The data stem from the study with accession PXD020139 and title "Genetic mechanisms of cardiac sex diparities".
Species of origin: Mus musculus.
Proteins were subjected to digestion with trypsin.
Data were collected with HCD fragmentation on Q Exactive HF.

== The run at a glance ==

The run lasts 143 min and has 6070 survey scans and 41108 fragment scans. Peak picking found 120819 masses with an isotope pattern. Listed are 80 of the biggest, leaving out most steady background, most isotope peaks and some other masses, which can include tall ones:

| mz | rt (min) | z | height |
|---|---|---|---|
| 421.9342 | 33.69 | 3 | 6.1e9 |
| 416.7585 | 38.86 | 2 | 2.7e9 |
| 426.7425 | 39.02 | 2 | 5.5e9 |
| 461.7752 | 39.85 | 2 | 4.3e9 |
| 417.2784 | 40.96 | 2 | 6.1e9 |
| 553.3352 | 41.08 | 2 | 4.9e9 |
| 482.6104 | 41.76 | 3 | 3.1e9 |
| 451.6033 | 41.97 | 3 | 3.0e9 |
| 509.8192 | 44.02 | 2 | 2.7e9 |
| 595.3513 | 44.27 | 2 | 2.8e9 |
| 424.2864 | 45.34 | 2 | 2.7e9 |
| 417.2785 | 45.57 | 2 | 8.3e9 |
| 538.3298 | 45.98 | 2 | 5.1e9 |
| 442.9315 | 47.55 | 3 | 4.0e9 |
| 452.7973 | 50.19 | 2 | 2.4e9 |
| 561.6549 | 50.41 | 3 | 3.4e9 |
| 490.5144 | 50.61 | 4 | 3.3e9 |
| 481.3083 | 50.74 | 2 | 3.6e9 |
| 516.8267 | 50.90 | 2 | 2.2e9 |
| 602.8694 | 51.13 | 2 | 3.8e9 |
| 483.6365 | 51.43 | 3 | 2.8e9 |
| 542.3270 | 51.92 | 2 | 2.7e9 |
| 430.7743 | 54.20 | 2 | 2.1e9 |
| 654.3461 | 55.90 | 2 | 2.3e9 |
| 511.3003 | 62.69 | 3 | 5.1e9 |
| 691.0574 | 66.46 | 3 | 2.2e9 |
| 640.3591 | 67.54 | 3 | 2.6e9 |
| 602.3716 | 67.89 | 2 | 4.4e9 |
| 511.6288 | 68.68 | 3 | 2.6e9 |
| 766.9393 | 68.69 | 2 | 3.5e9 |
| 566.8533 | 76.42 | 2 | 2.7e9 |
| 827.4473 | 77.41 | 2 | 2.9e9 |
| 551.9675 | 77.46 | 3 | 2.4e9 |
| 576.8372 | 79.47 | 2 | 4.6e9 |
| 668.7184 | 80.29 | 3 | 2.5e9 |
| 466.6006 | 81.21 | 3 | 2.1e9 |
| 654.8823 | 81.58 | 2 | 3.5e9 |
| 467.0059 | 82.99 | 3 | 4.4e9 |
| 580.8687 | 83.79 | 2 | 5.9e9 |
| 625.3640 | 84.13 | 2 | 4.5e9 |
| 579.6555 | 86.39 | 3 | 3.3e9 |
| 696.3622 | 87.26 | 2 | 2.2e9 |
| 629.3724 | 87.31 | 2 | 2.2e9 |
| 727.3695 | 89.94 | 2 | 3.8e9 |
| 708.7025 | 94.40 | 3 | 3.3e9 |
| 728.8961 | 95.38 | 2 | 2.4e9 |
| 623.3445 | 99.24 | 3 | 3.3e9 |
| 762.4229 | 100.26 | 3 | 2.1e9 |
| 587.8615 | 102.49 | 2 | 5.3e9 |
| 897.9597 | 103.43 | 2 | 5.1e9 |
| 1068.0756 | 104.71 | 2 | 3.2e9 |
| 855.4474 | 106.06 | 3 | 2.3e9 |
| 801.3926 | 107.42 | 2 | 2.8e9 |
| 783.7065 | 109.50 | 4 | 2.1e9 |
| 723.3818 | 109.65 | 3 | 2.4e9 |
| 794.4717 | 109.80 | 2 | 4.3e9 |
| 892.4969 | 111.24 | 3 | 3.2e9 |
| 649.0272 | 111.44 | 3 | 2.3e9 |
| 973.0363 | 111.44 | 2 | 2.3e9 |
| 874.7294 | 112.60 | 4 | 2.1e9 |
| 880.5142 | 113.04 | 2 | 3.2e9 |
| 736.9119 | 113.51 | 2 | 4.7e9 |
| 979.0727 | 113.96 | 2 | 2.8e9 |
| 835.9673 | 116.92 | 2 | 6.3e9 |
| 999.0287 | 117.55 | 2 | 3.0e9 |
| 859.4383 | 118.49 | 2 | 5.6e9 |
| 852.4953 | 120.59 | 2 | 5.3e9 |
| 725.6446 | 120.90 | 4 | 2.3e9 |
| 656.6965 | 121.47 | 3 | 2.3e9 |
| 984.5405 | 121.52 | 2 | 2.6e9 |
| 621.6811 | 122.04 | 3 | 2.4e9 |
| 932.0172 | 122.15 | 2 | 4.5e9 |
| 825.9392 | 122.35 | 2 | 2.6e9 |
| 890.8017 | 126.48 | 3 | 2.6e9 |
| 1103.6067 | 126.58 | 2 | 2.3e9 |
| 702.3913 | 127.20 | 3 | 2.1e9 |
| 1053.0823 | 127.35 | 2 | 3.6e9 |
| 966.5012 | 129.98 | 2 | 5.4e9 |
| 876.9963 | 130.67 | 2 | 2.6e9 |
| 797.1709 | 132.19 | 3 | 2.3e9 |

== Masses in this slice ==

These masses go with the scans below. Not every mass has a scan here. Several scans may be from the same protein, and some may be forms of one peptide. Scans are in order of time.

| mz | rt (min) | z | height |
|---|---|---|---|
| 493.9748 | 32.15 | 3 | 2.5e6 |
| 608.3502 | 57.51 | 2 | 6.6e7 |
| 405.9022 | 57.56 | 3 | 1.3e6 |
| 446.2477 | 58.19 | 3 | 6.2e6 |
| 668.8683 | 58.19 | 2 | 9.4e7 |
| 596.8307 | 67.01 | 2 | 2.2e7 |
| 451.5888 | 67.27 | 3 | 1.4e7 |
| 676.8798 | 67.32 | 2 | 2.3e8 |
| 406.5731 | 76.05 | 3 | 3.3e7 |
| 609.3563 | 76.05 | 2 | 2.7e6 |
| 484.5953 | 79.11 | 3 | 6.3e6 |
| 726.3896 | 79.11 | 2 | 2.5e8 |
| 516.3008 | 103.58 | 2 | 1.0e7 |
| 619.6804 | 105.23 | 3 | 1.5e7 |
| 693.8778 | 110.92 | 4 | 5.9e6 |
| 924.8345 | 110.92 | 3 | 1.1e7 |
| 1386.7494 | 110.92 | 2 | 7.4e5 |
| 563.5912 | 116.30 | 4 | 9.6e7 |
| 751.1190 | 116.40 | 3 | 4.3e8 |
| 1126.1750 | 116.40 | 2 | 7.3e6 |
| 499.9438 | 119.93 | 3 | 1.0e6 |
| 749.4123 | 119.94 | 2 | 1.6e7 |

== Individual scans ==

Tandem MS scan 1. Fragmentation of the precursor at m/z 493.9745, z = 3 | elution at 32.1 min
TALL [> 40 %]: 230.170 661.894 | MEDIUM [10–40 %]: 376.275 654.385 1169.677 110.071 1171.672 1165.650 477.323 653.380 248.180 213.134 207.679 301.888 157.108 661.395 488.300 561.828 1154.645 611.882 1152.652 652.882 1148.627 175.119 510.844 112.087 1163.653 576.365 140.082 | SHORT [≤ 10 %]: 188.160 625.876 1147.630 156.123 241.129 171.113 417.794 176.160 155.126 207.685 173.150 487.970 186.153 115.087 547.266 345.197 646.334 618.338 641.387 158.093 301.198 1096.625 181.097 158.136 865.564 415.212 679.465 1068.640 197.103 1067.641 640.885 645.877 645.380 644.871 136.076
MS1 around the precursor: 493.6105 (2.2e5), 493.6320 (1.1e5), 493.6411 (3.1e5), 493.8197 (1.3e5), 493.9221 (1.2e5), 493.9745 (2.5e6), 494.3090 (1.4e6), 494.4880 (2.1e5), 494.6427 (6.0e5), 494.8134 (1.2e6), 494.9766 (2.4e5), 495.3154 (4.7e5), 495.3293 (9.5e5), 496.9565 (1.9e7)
Leading candidate: RTAMSVK(tmt)TK(tmt)
Conf.: high
Source protein: Titin (Ttn, A2ASS6)
Interpreted peaks: 376.275 is y1; 477.323 is y2; 417.794 is y3(2+); 510.844 is y5(2+); 576.365 is y6(2+); 611.882 is y7(2+); 547.266 is b5; 646.334 is b6; 241.129 is b2-NH3; 301.198 is a3; 618.338 is a6; 487.970 is precursor-H2O(3+); 488.300 is precursor-NH3(3+); 112.087 is imm. R-NH3; 230.170 is cleaved tag

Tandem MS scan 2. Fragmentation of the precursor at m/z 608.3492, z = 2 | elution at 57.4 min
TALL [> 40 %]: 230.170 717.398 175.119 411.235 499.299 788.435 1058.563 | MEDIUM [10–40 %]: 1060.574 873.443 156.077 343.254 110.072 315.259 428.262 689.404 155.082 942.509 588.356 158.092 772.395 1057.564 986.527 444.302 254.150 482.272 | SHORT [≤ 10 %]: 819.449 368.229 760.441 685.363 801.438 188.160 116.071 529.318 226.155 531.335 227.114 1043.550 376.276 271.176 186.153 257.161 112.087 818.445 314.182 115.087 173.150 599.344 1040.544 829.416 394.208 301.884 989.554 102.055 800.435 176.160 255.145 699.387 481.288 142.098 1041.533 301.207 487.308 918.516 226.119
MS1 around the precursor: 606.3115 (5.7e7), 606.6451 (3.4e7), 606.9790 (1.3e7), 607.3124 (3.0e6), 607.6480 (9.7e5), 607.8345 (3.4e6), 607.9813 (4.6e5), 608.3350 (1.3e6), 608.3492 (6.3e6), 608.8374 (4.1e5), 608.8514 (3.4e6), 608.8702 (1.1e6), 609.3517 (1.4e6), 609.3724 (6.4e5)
Leading candidate: (tmt)-LTSGEAPGVR
Conf.: high
Source protein: Titin (Ttn, A2ASS6)
Interpreted peaks: 175.119 is y1; 428.262 is y4; 499.299 is y5; 685.363 is y7; 772.395 is y8; 873.443 is y9; 343.254 is b1; 444.302 is b2; 531.335 is b3; 588.356 is b4; 717.398 is b5; 788.435 is b6; 942.509 is b8; 158.092 is y1-NH3; 257.161 is y2-NH3; 314.182 is y3-NH3; 411.235 is y4-NH3; 482.272 is y5-NH3; 699.387 is b5-H2O; 315.259 is a1; 689.404 is a5; 760.441 is a6; 599.344 is precursor-H2O(2+); 155.082 is internal-PG; 226.119 is internal-APG; 254.150 is internal-PGV; 102.055 is imm. E; 112.087 is imm. R-NH3; 230.170 is cleaved tag

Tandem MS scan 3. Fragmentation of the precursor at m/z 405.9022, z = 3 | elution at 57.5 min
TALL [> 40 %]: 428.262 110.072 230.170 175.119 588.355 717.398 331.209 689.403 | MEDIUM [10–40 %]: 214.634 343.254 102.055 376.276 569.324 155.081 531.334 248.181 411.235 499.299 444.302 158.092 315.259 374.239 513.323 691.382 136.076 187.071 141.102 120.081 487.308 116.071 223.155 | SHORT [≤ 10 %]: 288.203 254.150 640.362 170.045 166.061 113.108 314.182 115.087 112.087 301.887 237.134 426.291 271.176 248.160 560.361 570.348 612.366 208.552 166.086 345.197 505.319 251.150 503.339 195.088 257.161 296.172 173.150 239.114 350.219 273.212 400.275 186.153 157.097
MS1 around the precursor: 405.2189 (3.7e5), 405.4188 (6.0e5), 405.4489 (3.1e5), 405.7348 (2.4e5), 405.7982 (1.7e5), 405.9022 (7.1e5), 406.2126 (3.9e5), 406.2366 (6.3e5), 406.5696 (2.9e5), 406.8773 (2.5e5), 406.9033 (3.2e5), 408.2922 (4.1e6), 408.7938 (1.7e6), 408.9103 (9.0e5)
The same neutral mass as scan 2, at another charge and at about the same time. Recurring here: scan 2's b1, b2, b3, b4, b5, y1, y4 and y5.
Leading candidate: (tmt)-LTSGEAPGVR
Conf.: high
Source protein: Titin (Ttn, A2ASS6)
Interpreted peaks: 175.119 is y1; 331.209 is y3; 428.262 is y4; 214.634 is y4(2+); 499.299 is y5; 343.254 is b1; 444.302 is b2; 531.334 is b3; 588.355 is b4; 717.398 is b5; 158.092 is y1-NH3; 257.161 is y2-NH3; 314.182 is y3-NH3; 411.235 is y4-NH3; 426.291 is b2-H2O; 513.323 is b3-H2O; 570.348 is b4-H2O; 315.259 is a1; 503.339 is a3; 560.361 is a4; 689.403 is a5; 155.081 is internal-PG; 157.097 is internal-GV; 187.071 is internal-GE; 254.150 is internal-PGV; 102.055 is imm. E; 112.087 is imm. R-NH3; 230.170 is cleaved tag

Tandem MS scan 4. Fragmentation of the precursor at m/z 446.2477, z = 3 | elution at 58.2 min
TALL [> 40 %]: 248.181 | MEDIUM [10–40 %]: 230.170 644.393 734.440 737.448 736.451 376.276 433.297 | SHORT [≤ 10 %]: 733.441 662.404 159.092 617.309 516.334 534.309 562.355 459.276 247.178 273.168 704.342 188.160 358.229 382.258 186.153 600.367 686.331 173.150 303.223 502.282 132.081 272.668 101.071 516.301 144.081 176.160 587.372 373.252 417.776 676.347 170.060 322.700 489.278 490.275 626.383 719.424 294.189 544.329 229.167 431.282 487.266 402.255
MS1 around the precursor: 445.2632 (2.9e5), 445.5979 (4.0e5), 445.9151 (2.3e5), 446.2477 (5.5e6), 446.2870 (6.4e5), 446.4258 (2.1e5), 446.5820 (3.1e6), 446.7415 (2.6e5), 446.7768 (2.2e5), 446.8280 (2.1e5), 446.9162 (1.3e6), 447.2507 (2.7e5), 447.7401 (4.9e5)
Leading candidate: (tmt)-QSGDSAWK(tmt)
Conf.: fairly high
Source protein: Titin (Ttn, A2ASS6)
Interpreted peaks: 376.276 is y1; 562.355 is y2; 358.229 is b1; 502.282 is b3; 617.309 is b4; 704.342 is b5; 273.168 is y2-NH3(2+); 686.331 is b5-H2O; 676.347 is a5; 101.071 is imm. Q; 159.092 is imm. W; 230.170 is cleaved tag

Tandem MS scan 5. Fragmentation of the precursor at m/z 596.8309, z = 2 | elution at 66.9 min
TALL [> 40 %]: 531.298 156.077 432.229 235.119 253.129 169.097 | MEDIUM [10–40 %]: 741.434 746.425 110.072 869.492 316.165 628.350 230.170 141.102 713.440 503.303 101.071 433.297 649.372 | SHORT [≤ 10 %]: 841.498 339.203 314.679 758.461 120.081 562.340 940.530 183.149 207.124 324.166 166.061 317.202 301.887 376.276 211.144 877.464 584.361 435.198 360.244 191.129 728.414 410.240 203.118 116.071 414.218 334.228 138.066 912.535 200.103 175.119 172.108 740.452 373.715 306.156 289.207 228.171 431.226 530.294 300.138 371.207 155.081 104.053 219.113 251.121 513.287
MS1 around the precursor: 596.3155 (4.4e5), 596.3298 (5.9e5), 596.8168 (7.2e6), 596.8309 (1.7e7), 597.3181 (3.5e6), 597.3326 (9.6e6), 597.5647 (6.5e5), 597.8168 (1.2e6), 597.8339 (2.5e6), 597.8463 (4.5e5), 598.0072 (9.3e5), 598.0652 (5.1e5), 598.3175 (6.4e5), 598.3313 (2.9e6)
Leading candidate: (tmt)-SDVPIQAPH
Conf.: high
Source protein: Titin (Ttn, A2ASS6)
Interpreted peaks: 156.077 is y1; 253.129 is y2; 324.166 is y3; 317.202 is b1; 432.229 is b2; 531.298 is b3; 628.350 is b4; 741.434 is b5; 869.492 is b6; 940.530 is b7; 138.066 is y1-H2O; 235.119 is y2-H2O; 306.156 is y3-H2O; 435.198 is y4-NH3; 414.218 is b2-H2O; 513.287 is b3-H2O; 289.207 is a1; 503.303 is a3; 713.440 is a5; 841.498 is a6; 912.535 is a7; 141.102 is internal-AP-CO; 169.097 is internal-AP; 172.108 is internal-QA-CO; 183.149 is internal-PI-CO; 200.103 is internal-QA; 211.144 is internal-PI; 339.203 is internal-PIQ; 410.240 is internal-PIQA; 101.071 is imm. Q; 110.072 is imm. H; 230.170 is cleaved tag

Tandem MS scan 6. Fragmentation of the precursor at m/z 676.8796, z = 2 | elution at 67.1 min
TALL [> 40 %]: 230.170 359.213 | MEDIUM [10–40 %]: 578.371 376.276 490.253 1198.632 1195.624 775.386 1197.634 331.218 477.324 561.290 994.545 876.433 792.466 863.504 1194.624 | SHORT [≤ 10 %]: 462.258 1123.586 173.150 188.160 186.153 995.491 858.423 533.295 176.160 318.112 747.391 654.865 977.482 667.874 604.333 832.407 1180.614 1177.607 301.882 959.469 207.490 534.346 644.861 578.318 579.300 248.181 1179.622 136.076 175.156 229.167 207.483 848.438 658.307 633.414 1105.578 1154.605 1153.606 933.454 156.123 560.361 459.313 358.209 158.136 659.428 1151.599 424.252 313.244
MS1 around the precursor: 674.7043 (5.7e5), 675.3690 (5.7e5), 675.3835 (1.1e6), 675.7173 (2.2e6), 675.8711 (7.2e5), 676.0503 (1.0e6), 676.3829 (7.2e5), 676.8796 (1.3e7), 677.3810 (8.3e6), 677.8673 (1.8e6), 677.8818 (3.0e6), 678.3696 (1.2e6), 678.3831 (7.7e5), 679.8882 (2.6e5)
Leading candidate: (tmt)-EMADVTTK(tmt)
Conf.: high
Source protein: Titin (Ttn, A2ASS6)
Interpreted peaks: 376.276 is y1; 477.324 is y2; 578.371 is y3; 792.466 is y5; 863.504 is y6; 994.545 is y7; 359.213 is b1; 490.253 is b2; 561.290 is b3; 775.386 is b5; 876.433 is b6; 977.482 is b7; 459.313 is y2-H2O; 560.361 is y3-H2O; 659.428 is y4-H2O; 658.307 is b4-H2O; 858.423 is b6-H2O; 959.469 is b7-H2O; 331.218 is a1; 462.258 is a2; 533.295 is a3; 747.391 is a5; 848.438 is a6; 667.874 is precursor-H2O(2+); 318.112 is internal-MAD; 230.170 is cleaved tag

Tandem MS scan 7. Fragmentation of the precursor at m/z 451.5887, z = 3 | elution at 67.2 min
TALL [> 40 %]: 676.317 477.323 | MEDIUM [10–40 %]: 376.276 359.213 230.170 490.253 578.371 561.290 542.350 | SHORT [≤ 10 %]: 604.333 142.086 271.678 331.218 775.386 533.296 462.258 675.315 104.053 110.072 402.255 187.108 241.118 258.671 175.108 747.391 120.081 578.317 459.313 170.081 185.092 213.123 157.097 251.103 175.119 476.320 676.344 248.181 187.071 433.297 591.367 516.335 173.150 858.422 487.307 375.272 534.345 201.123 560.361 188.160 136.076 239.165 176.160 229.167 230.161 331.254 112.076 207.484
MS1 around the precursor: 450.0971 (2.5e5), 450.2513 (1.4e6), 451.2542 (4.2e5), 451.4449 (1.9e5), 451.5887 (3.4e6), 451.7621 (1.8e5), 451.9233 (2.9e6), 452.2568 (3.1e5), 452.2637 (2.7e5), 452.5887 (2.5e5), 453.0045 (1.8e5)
The same neutral mass as scan 6, in a different charge state and at about the same time. Recurring here: that scan's b1, b2, b3, b5, y1, y2 and y3.
Leading candidate: (tmt)-EMADVTTK(tmt)
Conf.: high
Source protein: Titin (Ttn, A2ASS6)
Interpreted peaks: 376.276 is y1; 477.323 is y2; 239.165 is y2(2+); 578.371 is y3; 359.213 is b1; 490.253 is b2; 561.290 is b3; 676.317 is b4; 775.386 is b5; 459.313 is y2-H2O; 230.161 is y2-H2O(2+); 560.361 is y3-H2O; 858.422 is b6-H2O; 331.218 is a1; 462.258 is a2; 533.296 is a3; 747.391 is a5; 187.071 is internal-AD; 201.123 is internal-VT; 104.053 is imm. M; 230.170 is cleaved tag

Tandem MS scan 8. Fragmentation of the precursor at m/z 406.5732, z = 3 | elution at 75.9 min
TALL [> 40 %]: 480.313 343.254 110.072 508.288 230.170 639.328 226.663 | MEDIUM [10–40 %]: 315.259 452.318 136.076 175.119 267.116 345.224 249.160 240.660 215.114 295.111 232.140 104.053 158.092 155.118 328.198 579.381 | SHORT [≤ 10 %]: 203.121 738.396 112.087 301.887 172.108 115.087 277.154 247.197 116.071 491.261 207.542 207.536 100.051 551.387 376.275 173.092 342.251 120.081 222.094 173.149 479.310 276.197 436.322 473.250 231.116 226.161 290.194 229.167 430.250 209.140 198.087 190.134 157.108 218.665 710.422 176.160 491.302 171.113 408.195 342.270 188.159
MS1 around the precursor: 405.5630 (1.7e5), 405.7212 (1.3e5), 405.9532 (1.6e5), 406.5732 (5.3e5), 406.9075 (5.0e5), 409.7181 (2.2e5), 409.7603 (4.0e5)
Leading candidate: (tmt)-LHVMYIGR
Conf.: high
Source protein: Titin (Ttn, A2ASS6)
Interpreted peaks: 175.119 is y1; 232.140 is y2; 345.224 is y3; 508.288 is y4; 639.328 is y5; 738.396 is y6; 343.254 is b1; 480.313 is b2; 240.660 is b2(2+); 579.381 is b3; 290.194 is b3(2+); 710.422 is b4; 157.108 is y1-H2O; 158.092 is y1-NH3; 215.114 is y2-NH3; 328.198 is y3-NH3; 491.261 is y4-NH3; 315.259 is a1; 452.318 is a2; 551.387 is a3; 171.113 is internal-IG; 203.121 is internal-VM-CO; 231.116 is internal-VM; 249.160 is internal-YI-CO; 267.116 is internal-MY-CO; 277.154 is internal-YI; 295.111 is internal-MY; 408.195 is internal-MYI; 104.053 is imm. M; 110.072 is imm. H; 112.087 is imm. R-NH3; 136.076 is imm. Y; 230.170 is cleaved tag

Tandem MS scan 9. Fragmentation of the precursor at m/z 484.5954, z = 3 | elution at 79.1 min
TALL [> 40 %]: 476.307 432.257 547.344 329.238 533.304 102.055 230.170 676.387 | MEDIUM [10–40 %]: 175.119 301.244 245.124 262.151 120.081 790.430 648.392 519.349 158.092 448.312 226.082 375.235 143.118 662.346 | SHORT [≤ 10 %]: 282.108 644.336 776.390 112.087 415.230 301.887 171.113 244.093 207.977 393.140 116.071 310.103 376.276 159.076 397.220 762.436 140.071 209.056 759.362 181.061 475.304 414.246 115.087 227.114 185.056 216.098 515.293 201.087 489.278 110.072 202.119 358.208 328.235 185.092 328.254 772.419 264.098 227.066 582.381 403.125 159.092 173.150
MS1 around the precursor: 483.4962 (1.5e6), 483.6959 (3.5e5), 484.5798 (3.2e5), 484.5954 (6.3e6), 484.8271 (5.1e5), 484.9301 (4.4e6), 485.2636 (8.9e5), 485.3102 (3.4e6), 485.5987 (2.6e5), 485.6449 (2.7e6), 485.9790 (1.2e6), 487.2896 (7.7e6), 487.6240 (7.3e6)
Leading candidate: (tmt)-VFAENETGLSR
Conf.: high
Source protein: Titin (Ttn, A2ASS6)
Interpreted peaks: 175.119 is y1; 262.151 is y2; 375.235 is y3; 432.257 is y4; 533.304 is y5; 662.346 is y6; 776.390 is y7; 329.238 is b1; 476.307 is b2; 547.344 is b3; 676.387 is b4; 790.430 is b5; 158.092 is y1-NH3; 245.124 is y2-NH3; 358.208 is y3-NH3; 414.246 is y4-H2O; 415.230 is y4-NH3; 515.293 is y5-H2O; 644.336 is y6-H2O; 759.362 is y7-NH3; 772.419 is b5-H2O; 301.244 is a1; 448.312 is a2; 519.349 is a3; 648.392 is a4; 762.436 is a5; 143.118 is internal-GL-CO; 159.076 is internal-TG; 171.113 is internal-GL; 201.087 is internal-AE; 216.098 is internal-EN-CO; 226.082 is internal-EN-H2O; 244.093 is internal-EN; 102.055 is imm. E; 112.087 is imm. R-NH3; 120.081 is imm. F; 230.170 is cleaved tag

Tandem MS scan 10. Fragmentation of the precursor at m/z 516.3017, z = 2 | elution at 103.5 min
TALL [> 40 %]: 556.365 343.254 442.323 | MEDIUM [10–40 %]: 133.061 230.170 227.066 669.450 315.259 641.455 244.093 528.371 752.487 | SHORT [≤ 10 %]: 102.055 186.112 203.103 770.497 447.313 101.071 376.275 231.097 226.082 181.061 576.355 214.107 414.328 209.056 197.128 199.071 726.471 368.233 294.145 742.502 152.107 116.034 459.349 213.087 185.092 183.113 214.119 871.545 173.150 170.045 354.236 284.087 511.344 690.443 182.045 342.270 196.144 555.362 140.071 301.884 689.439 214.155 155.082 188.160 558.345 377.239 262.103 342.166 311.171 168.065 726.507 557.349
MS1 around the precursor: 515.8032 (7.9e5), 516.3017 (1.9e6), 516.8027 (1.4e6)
Leading candidate: (tmt)-IVNLTEN
Conf.: high
Source protein: Titin (Ttn, A2ASS6)
Interpreted peaks: 133.061 is y1; 262.103 is y2; 343.254 is b1; 442.323 is b2; 556.365 is b3; 669.450 is b4; 770.497 is b5; 116.034 is y1-NH3; 244.093 is y2-H2O; 752.487 is b5-H2O; 315.259 is a1; 414.328 is a2; 528.371 is a3; 641.455 is a4; 742.502 is a5; 203.103 is internal-TE-CO; 213.087 is internal-TE-H2O; 214.119 is internal-VN; 231.097 is internal-TE; 102.055 is imm. E; 230.170 is cleaved tag

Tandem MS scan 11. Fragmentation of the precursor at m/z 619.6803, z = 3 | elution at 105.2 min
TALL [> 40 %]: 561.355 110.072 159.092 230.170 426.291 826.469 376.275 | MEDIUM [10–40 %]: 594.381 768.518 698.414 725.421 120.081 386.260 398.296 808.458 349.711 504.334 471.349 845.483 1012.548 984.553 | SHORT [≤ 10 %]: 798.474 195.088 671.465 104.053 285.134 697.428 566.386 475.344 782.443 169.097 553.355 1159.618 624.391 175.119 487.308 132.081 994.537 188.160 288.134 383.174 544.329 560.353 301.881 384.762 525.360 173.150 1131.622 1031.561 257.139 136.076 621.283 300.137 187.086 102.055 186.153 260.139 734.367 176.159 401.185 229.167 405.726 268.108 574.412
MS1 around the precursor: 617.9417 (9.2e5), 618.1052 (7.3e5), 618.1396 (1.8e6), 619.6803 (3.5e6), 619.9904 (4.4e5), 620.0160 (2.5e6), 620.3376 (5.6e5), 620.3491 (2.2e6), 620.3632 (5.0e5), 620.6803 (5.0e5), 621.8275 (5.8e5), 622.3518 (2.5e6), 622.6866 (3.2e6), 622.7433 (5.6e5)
Leading candidate: (tmt)-PVPAMTWFHGQK(tmt)
Conf.: high
Source protein: Titin (Ttn, A2ASS6)
Interpreted peaks: 376.275 is y1; 504.334 is y2; 561.355 is y3; 698.414 is y4; 349.711 is y4(2+); 845.483 is y5; 1031.561 is y6; 426.291 is b2; 594.381 is b4; 725.421 is b5; 826.469 is b6; 1012.548 is b7; 1159.618 is b8; 487.308 is y2-NH3; 544.329 is y3-NH3; 808.458 is b6-H2O; 994.537 is b7-H2O; 398.296 is a2; 566.386 is a4; 697.428 is a5; 798.474 is a6; 984.553 is a7; 1131.622 is a8; 169.097 is internal-PA; 195.088 is internal-HG; 257.139 is internal-FH-CO; 260.139 is internal-TW-CO; 285.134 is internal-FH; 288.134 is internal-TW; 300.137 is internal-PAM; 401.185 is internal-PAMT; 104.053 is imm. M; 110.072 is imm. H; 120.081 is imm. F; 159.092 is imm. W; 230.170 is cleaved tag

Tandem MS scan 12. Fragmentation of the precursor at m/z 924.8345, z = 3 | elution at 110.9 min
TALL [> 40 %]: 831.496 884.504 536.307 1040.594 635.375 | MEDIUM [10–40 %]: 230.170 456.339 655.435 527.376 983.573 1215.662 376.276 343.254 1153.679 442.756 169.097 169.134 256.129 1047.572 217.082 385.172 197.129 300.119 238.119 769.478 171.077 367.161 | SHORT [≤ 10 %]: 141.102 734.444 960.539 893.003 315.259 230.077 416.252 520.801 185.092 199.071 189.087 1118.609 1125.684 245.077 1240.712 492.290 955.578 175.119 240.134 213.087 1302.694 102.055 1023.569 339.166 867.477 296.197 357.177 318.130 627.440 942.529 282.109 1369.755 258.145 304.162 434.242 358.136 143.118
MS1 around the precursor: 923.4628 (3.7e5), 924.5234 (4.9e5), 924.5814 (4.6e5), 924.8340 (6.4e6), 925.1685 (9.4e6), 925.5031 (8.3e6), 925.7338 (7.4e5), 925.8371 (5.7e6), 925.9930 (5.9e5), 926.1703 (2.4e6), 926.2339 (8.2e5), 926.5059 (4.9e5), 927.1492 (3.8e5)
Leading candidate: (tmt)-IIAQNDVGLSETSPASEPVVC(cam)K(tmt)
Conf.: high
Source protein: Titin (Ttn, A2ASS6)
Interpreted peaks: 376.276 is y1; 536.307 is y2; 635.375 is y3; 734.444 is y4; 831.496 is y5; 416.252 is y5(2+); 960.539 is y6; 1047.572 is y7; 1118.609 is y8; 1215.662 is y9; 1302.694 is y10; 343.254 is b1; 456.339 is b2; 527.376 is b3; 655.435 is b4; 769.478 is b5; 884.504 is b6; 983.573 is b7; 1040.594 is b8; 1153.679 is b9; 1240.712 is b10; 1369.755 is b11; 942.529 is y6-H2O; 867.477 is b6-NH3; 1023.569 is b8-NH3; 315.259 is a1; 627.440 is a4; 955.578 is a7; 1125.684 is a9; 141.102 is internal-PA-CO; 169.097 is internal-PA; 169.134 is internal-PV-CO; 171.077 is internal-TS-H2O; 185.092 is internal-SP; 189.087 is internal-TS; 197.129 is internal-PV; 199.071 is internal-SE-H2O; 217.082 is internal-SE; 230.077 is internal-ND; 238.119 is internal-SPA-H2O; 240.134 is internal-GLS-H2O; 256.129 is internal-SPA; 258.145 is internal-GLS; 296.197 is internal-PVV; 300.119 is internal-SET-H2O; 318.130 is internal-SET; 357.177 is internal-TSPA; 358.136 is internal-QND; 385.172 is internal-PASE; 102.055 is imm. E; 230.170 is cleaved tag

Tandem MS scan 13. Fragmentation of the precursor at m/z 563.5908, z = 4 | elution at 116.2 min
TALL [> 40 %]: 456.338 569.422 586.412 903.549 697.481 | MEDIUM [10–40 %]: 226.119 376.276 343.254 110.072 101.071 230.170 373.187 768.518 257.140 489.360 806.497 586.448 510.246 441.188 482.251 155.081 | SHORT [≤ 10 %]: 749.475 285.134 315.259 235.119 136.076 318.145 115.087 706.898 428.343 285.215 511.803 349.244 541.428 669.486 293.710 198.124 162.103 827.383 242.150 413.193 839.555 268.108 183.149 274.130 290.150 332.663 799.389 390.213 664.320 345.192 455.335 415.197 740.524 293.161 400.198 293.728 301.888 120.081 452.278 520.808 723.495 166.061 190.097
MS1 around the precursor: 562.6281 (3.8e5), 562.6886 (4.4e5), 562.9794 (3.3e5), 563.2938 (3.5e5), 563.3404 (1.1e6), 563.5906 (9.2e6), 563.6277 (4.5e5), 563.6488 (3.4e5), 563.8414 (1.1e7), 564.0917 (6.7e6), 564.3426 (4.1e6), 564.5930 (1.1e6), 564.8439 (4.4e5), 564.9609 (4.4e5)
Leading candidate: (tmt)-LLLQAAPQFHPGYPLK(tmt)
Conf.: high
Source protein: Titin (Ttn, A2ASS6)
Interpreted peaks: 376.276 is y1; 489.360 is y2; 586.412 is y3; 293.710 is y3(2+); 749.475 is y4; 806.497 is y5; 903.549 is y6; 452.278 is y6(2+); 520.808 is y7(2+); 706.898 is y10(2+); 343.254 is b1; 456.338 is b2; 569.422 is b3; 697.481 is b4; 768.518 is b5; 839.555 is b6; 315.259 is a1; 428.343 is a2; 541.428 is a3; 669.486 is a4; 740.524 is a5; 155.081 is internal-PG; 198.124 is internal-PQ-CO; 226.119 is internal-PQ; 235.119 is internal-HP; 242.150 is internal-LQ; 257.140 is internal-FH-CO; 285.134 is internal-FH; 318.145 is internal-PGY; 373.187 is internal-PQF; 413.193 is internal-QFH; 415.197 is internal-PGYP; 510.246 is internal-PQFH; 664.320 is internal-PQFHPG; 101.071 is imm. Q; 110.072 is imm. H; 120.081 is imm. F; 136.076 is imm. Y; 230.170 is cleaved tag

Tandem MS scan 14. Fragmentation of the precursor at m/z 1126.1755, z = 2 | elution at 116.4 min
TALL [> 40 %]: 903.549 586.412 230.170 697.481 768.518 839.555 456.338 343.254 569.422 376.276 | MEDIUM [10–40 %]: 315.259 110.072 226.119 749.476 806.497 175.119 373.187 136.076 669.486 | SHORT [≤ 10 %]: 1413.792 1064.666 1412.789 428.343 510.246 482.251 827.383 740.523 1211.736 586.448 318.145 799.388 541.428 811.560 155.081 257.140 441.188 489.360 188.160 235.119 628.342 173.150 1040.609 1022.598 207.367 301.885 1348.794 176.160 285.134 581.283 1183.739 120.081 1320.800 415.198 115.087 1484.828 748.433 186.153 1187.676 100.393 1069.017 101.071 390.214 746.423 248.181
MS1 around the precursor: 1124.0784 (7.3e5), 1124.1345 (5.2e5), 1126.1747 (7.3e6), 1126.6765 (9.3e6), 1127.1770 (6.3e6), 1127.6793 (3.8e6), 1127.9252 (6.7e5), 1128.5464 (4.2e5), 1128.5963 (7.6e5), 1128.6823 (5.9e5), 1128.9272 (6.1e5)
Same neutral mass as scan 13, in a different charge state and at about the same time. Recurring here: that scan's b5, b6, y1, y2, y3, y4, y5 and y6.
Leading candidate: (tmt)-LLLQAAPQFHPGYPLK(tmt)
Conf.: high
Source protein: Titin (Ttn, A2ASS6)
Interpreted peaks: 376.276 is y1; 489.360 is y2; 586.412 is y3; 749.476 is y4; 806.497 is y5; 903.549 is y6; 1040.609 is y7; 1187.676 is y8; 1412.789 is y10; 343.254 is b1; 456.338 is b2; 569.422 is b3; 697.481 is b4; 768.518 is b5; 839.555 is b6; 1064.666 is b8; 1211.736 is b9; 1348.794 is b10; 315.259 is a1; 428.343 is a2; 541.428 is a3; 669.486 is a4; 740.523 is a5; 811.560 is a6; 1183.739 is a9; 1320.800 is a10; 155.081 is internal-PG; 226.119 is internal-PQ; 235.119 is internal-HP; 257.140 is internal-FH-CO; 285.134 is internal-FH; 318.145 is internal-PGY; 373.187 is internal-PQF; 415.198 is internal-PGYP; 510.246 is internal-PQFH; 101.071 is imm. Q; 110.072 is imm. H; 120.081 is imm. F; 136.076 is imm. Y; 230.170 is cleaved tag; 1413.792 is y10 isotope

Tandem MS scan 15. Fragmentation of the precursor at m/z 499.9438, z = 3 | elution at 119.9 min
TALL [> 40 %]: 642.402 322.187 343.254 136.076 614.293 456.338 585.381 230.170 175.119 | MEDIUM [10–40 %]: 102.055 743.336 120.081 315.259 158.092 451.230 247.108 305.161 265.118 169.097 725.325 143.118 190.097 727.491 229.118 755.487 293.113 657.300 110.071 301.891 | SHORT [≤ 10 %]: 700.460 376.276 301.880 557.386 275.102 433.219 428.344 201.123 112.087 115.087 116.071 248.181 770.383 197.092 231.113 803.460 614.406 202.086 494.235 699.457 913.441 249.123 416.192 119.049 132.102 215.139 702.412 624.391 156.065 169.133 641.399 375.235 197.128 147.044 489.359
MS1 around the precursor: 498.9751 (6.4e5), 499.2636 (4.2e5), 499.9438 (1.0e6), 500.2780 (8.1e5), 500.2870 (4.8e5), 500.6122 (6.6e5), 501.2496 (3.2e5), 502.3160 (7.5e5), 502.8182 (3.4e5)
Leading candidate: (tmt)-LIEGLEYEFR
Conf.: high
Source protein: Titin (Ttn, A2ASS6)
Interpreted peaks: 175.119 is y1; 322.187 is y2; 451.230 is y3; 614.293 is y4; 743.336 is y5; 913.441 is y7; 343.254 is b1; 456.338 is b2; 585.381 is b3; 642.402 is b4; 755.487 is b5; 158.092 is y1-NH3; 305.161 is y2-NH3; 433.219 is y3-H2O; 725.325 is y5-H2O; 624.391 is b4-H2O; 315.259 is a1; 428.344 is a2; 557.386 is a3; 614.406 is a4; 727.491 is a5; 265.118 is internal-EY-CO; 275.102 is internal-EY-H2O; 293.113 is internal-EY; 102.055 is imm. E; 112.087 is imm. R-NH3; 120.081 is imm. F; 136.076 is imm. Y; 230.170 is cleaved tag

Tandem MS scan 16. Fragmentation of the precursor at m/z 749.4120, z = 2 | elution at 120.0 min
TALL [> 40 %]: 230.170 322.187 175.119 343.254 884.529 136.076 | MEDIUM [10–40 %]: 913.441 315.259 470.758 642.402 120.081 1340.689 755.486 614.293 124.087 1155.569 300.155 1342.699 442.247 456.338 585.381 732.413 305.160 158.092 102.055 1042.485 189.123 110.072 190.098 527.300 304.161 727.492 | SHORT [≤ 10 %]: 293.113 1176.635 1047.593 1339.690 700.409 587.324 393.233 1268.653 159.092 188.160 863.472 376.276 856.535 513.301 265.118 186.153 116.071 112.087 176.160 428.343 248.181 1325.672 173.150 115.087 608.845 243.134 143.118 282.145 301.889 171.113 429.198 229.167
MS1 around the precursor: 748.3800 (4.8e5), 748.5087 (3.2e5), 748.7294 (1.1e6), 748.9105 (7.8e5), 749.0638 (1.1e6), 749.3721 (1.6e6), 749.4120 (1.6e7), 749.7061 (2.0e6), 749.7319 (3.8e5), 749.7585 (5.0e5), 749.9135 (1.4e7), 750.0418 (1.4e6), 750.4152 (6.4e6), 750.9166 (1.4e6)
Same neutral mass as scan 15, in a different charge state and at about the same time. Shared peaks include that scan's b2, b3, b4, b5, y1, y2, y4 and y7.
Leading candidate: (tmt)-LIEGLEYEFR
Conf.: high
Source protein: Titin (Ttn, A2ASS6)
Interpreted peaks: 175.119 is y1; 322.187 is y2; 614.293 is y4; 913.441 is y7; 1042.485 is y8; 1155.569 is y9; 343.254 is b1; 456.338 is b2; 585.381 is b3; 642.402 is b4; 755.486 is b5; 884.529 is b6; 1047.593 is b7; 1176.635 is b8; 158.092 is y1-NH3; 305.160 is y2-NH3; 315.259 is a1; 428.343 is a2; 727.492 is a5; 856.535 is a6; 143.118 is internal-GL-CO; 171.113 is internal-GL; 243.134 is internal-IE; 265.118 is internal-EY-CO; 282.145 is internal-IEG-H2O; 293.113 is internal-EY; 300.155 is internal-IEG; 429.198 is internal-EGLE; 102.055 is imm. E; 112.087 is imm. R-NH3; 120.081 is imm. F; 136.076 is imm. Y; 230.170 is cleaved tag

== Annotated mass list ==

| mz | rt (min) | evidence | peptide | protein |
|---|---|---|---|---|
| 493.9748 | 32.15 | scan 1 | RTAMSVK(tmt)TK(tmt) | Ttn |
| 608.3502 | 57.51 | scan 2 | (tmt)-LTSGEAPGVR | Ttn |
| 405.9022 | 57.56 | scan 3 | (tmt)-LTSGEAPGVR | Ttn |
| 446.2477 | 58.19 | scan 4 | (tmt)-QSGDSAWK(tmt) | Ttn |
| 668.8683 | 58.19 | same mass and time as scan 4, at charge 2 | (tmt)-QSGDSAWK(tmt) | Ttn |
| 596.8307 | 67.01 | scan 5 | (tmt)-SDVPIQAPH | Ttn |
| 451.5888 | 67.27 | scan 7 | (tmt)-EMADVTTK(tmt) | Ttn |
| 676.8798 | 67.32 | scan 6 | (tmt)-EMADVTTK(tmt) | Ttn |
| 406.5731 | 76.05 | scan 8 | (tmt)-LHVMYIGR | Ttn |
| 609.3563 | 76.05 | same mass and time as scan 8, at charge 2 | (tmt)-LHVMYIGR | Ttn |
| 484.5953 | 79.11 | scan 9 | (tmt)-VFAENETGLSR | Ttn |
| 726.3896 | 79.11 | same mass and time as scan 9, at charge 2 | (tmt)-VFAENETGLSR | Ttn |
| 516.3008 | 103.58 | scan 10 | (tmt)-IVNLTEN | Ttn |
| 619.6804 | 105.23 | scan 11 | (tmt)-PVPAMTWFHGQK(tmt) | Ttn |
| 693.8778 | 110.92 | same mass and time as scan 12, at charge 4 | (tmt)-IIAQNDVGLSETSPASEPVVC(cam)K(tmt) | Ttn |
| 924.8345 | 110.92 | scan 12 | (tmt)-IIAQNDVGLSETSPASEPVVC(cam)K(tmt) | Ttn |
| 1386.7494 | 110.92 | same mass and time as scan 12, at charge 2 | (tmt)-IIAQNDVGLSETSPASEPVVC(cam)K(tmt) | Ttn |
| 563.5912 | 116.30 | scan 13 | (tmt)-LLLQAAPQFHPGYPLK(tmt) | Ttn |
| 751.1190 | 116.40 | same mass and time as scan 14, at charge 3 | (tmt)-LLLQAAPQFHPGYPLK(tmt) | Ttn |
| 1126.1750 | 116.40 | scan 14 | (tmt)-LLLQAAPQFHPGYPLK(tmt) | Ttn |
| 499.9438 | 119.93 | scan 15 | (tmt)-LIEGLEYEFR | Ttn |
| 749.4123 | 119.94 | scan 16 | (tmt)-LIEGLEYEFR | Ttn |

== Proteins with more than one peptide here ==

- Scans 1, 2, 3, 4, 5, 6, 7, 8, 9, 10, 11, 12, 13, 14, 15 and 16: 12 peptides of Titin (Ttn, A2ASS6). These scans cover residues 32193-32214, 32260-32267, 32294-32304, 32307-32325, 32327-32334, 32409-32424, 32437-32456, 32574-32580, 32678-32687 and 32710-32718 of its 35213 residues.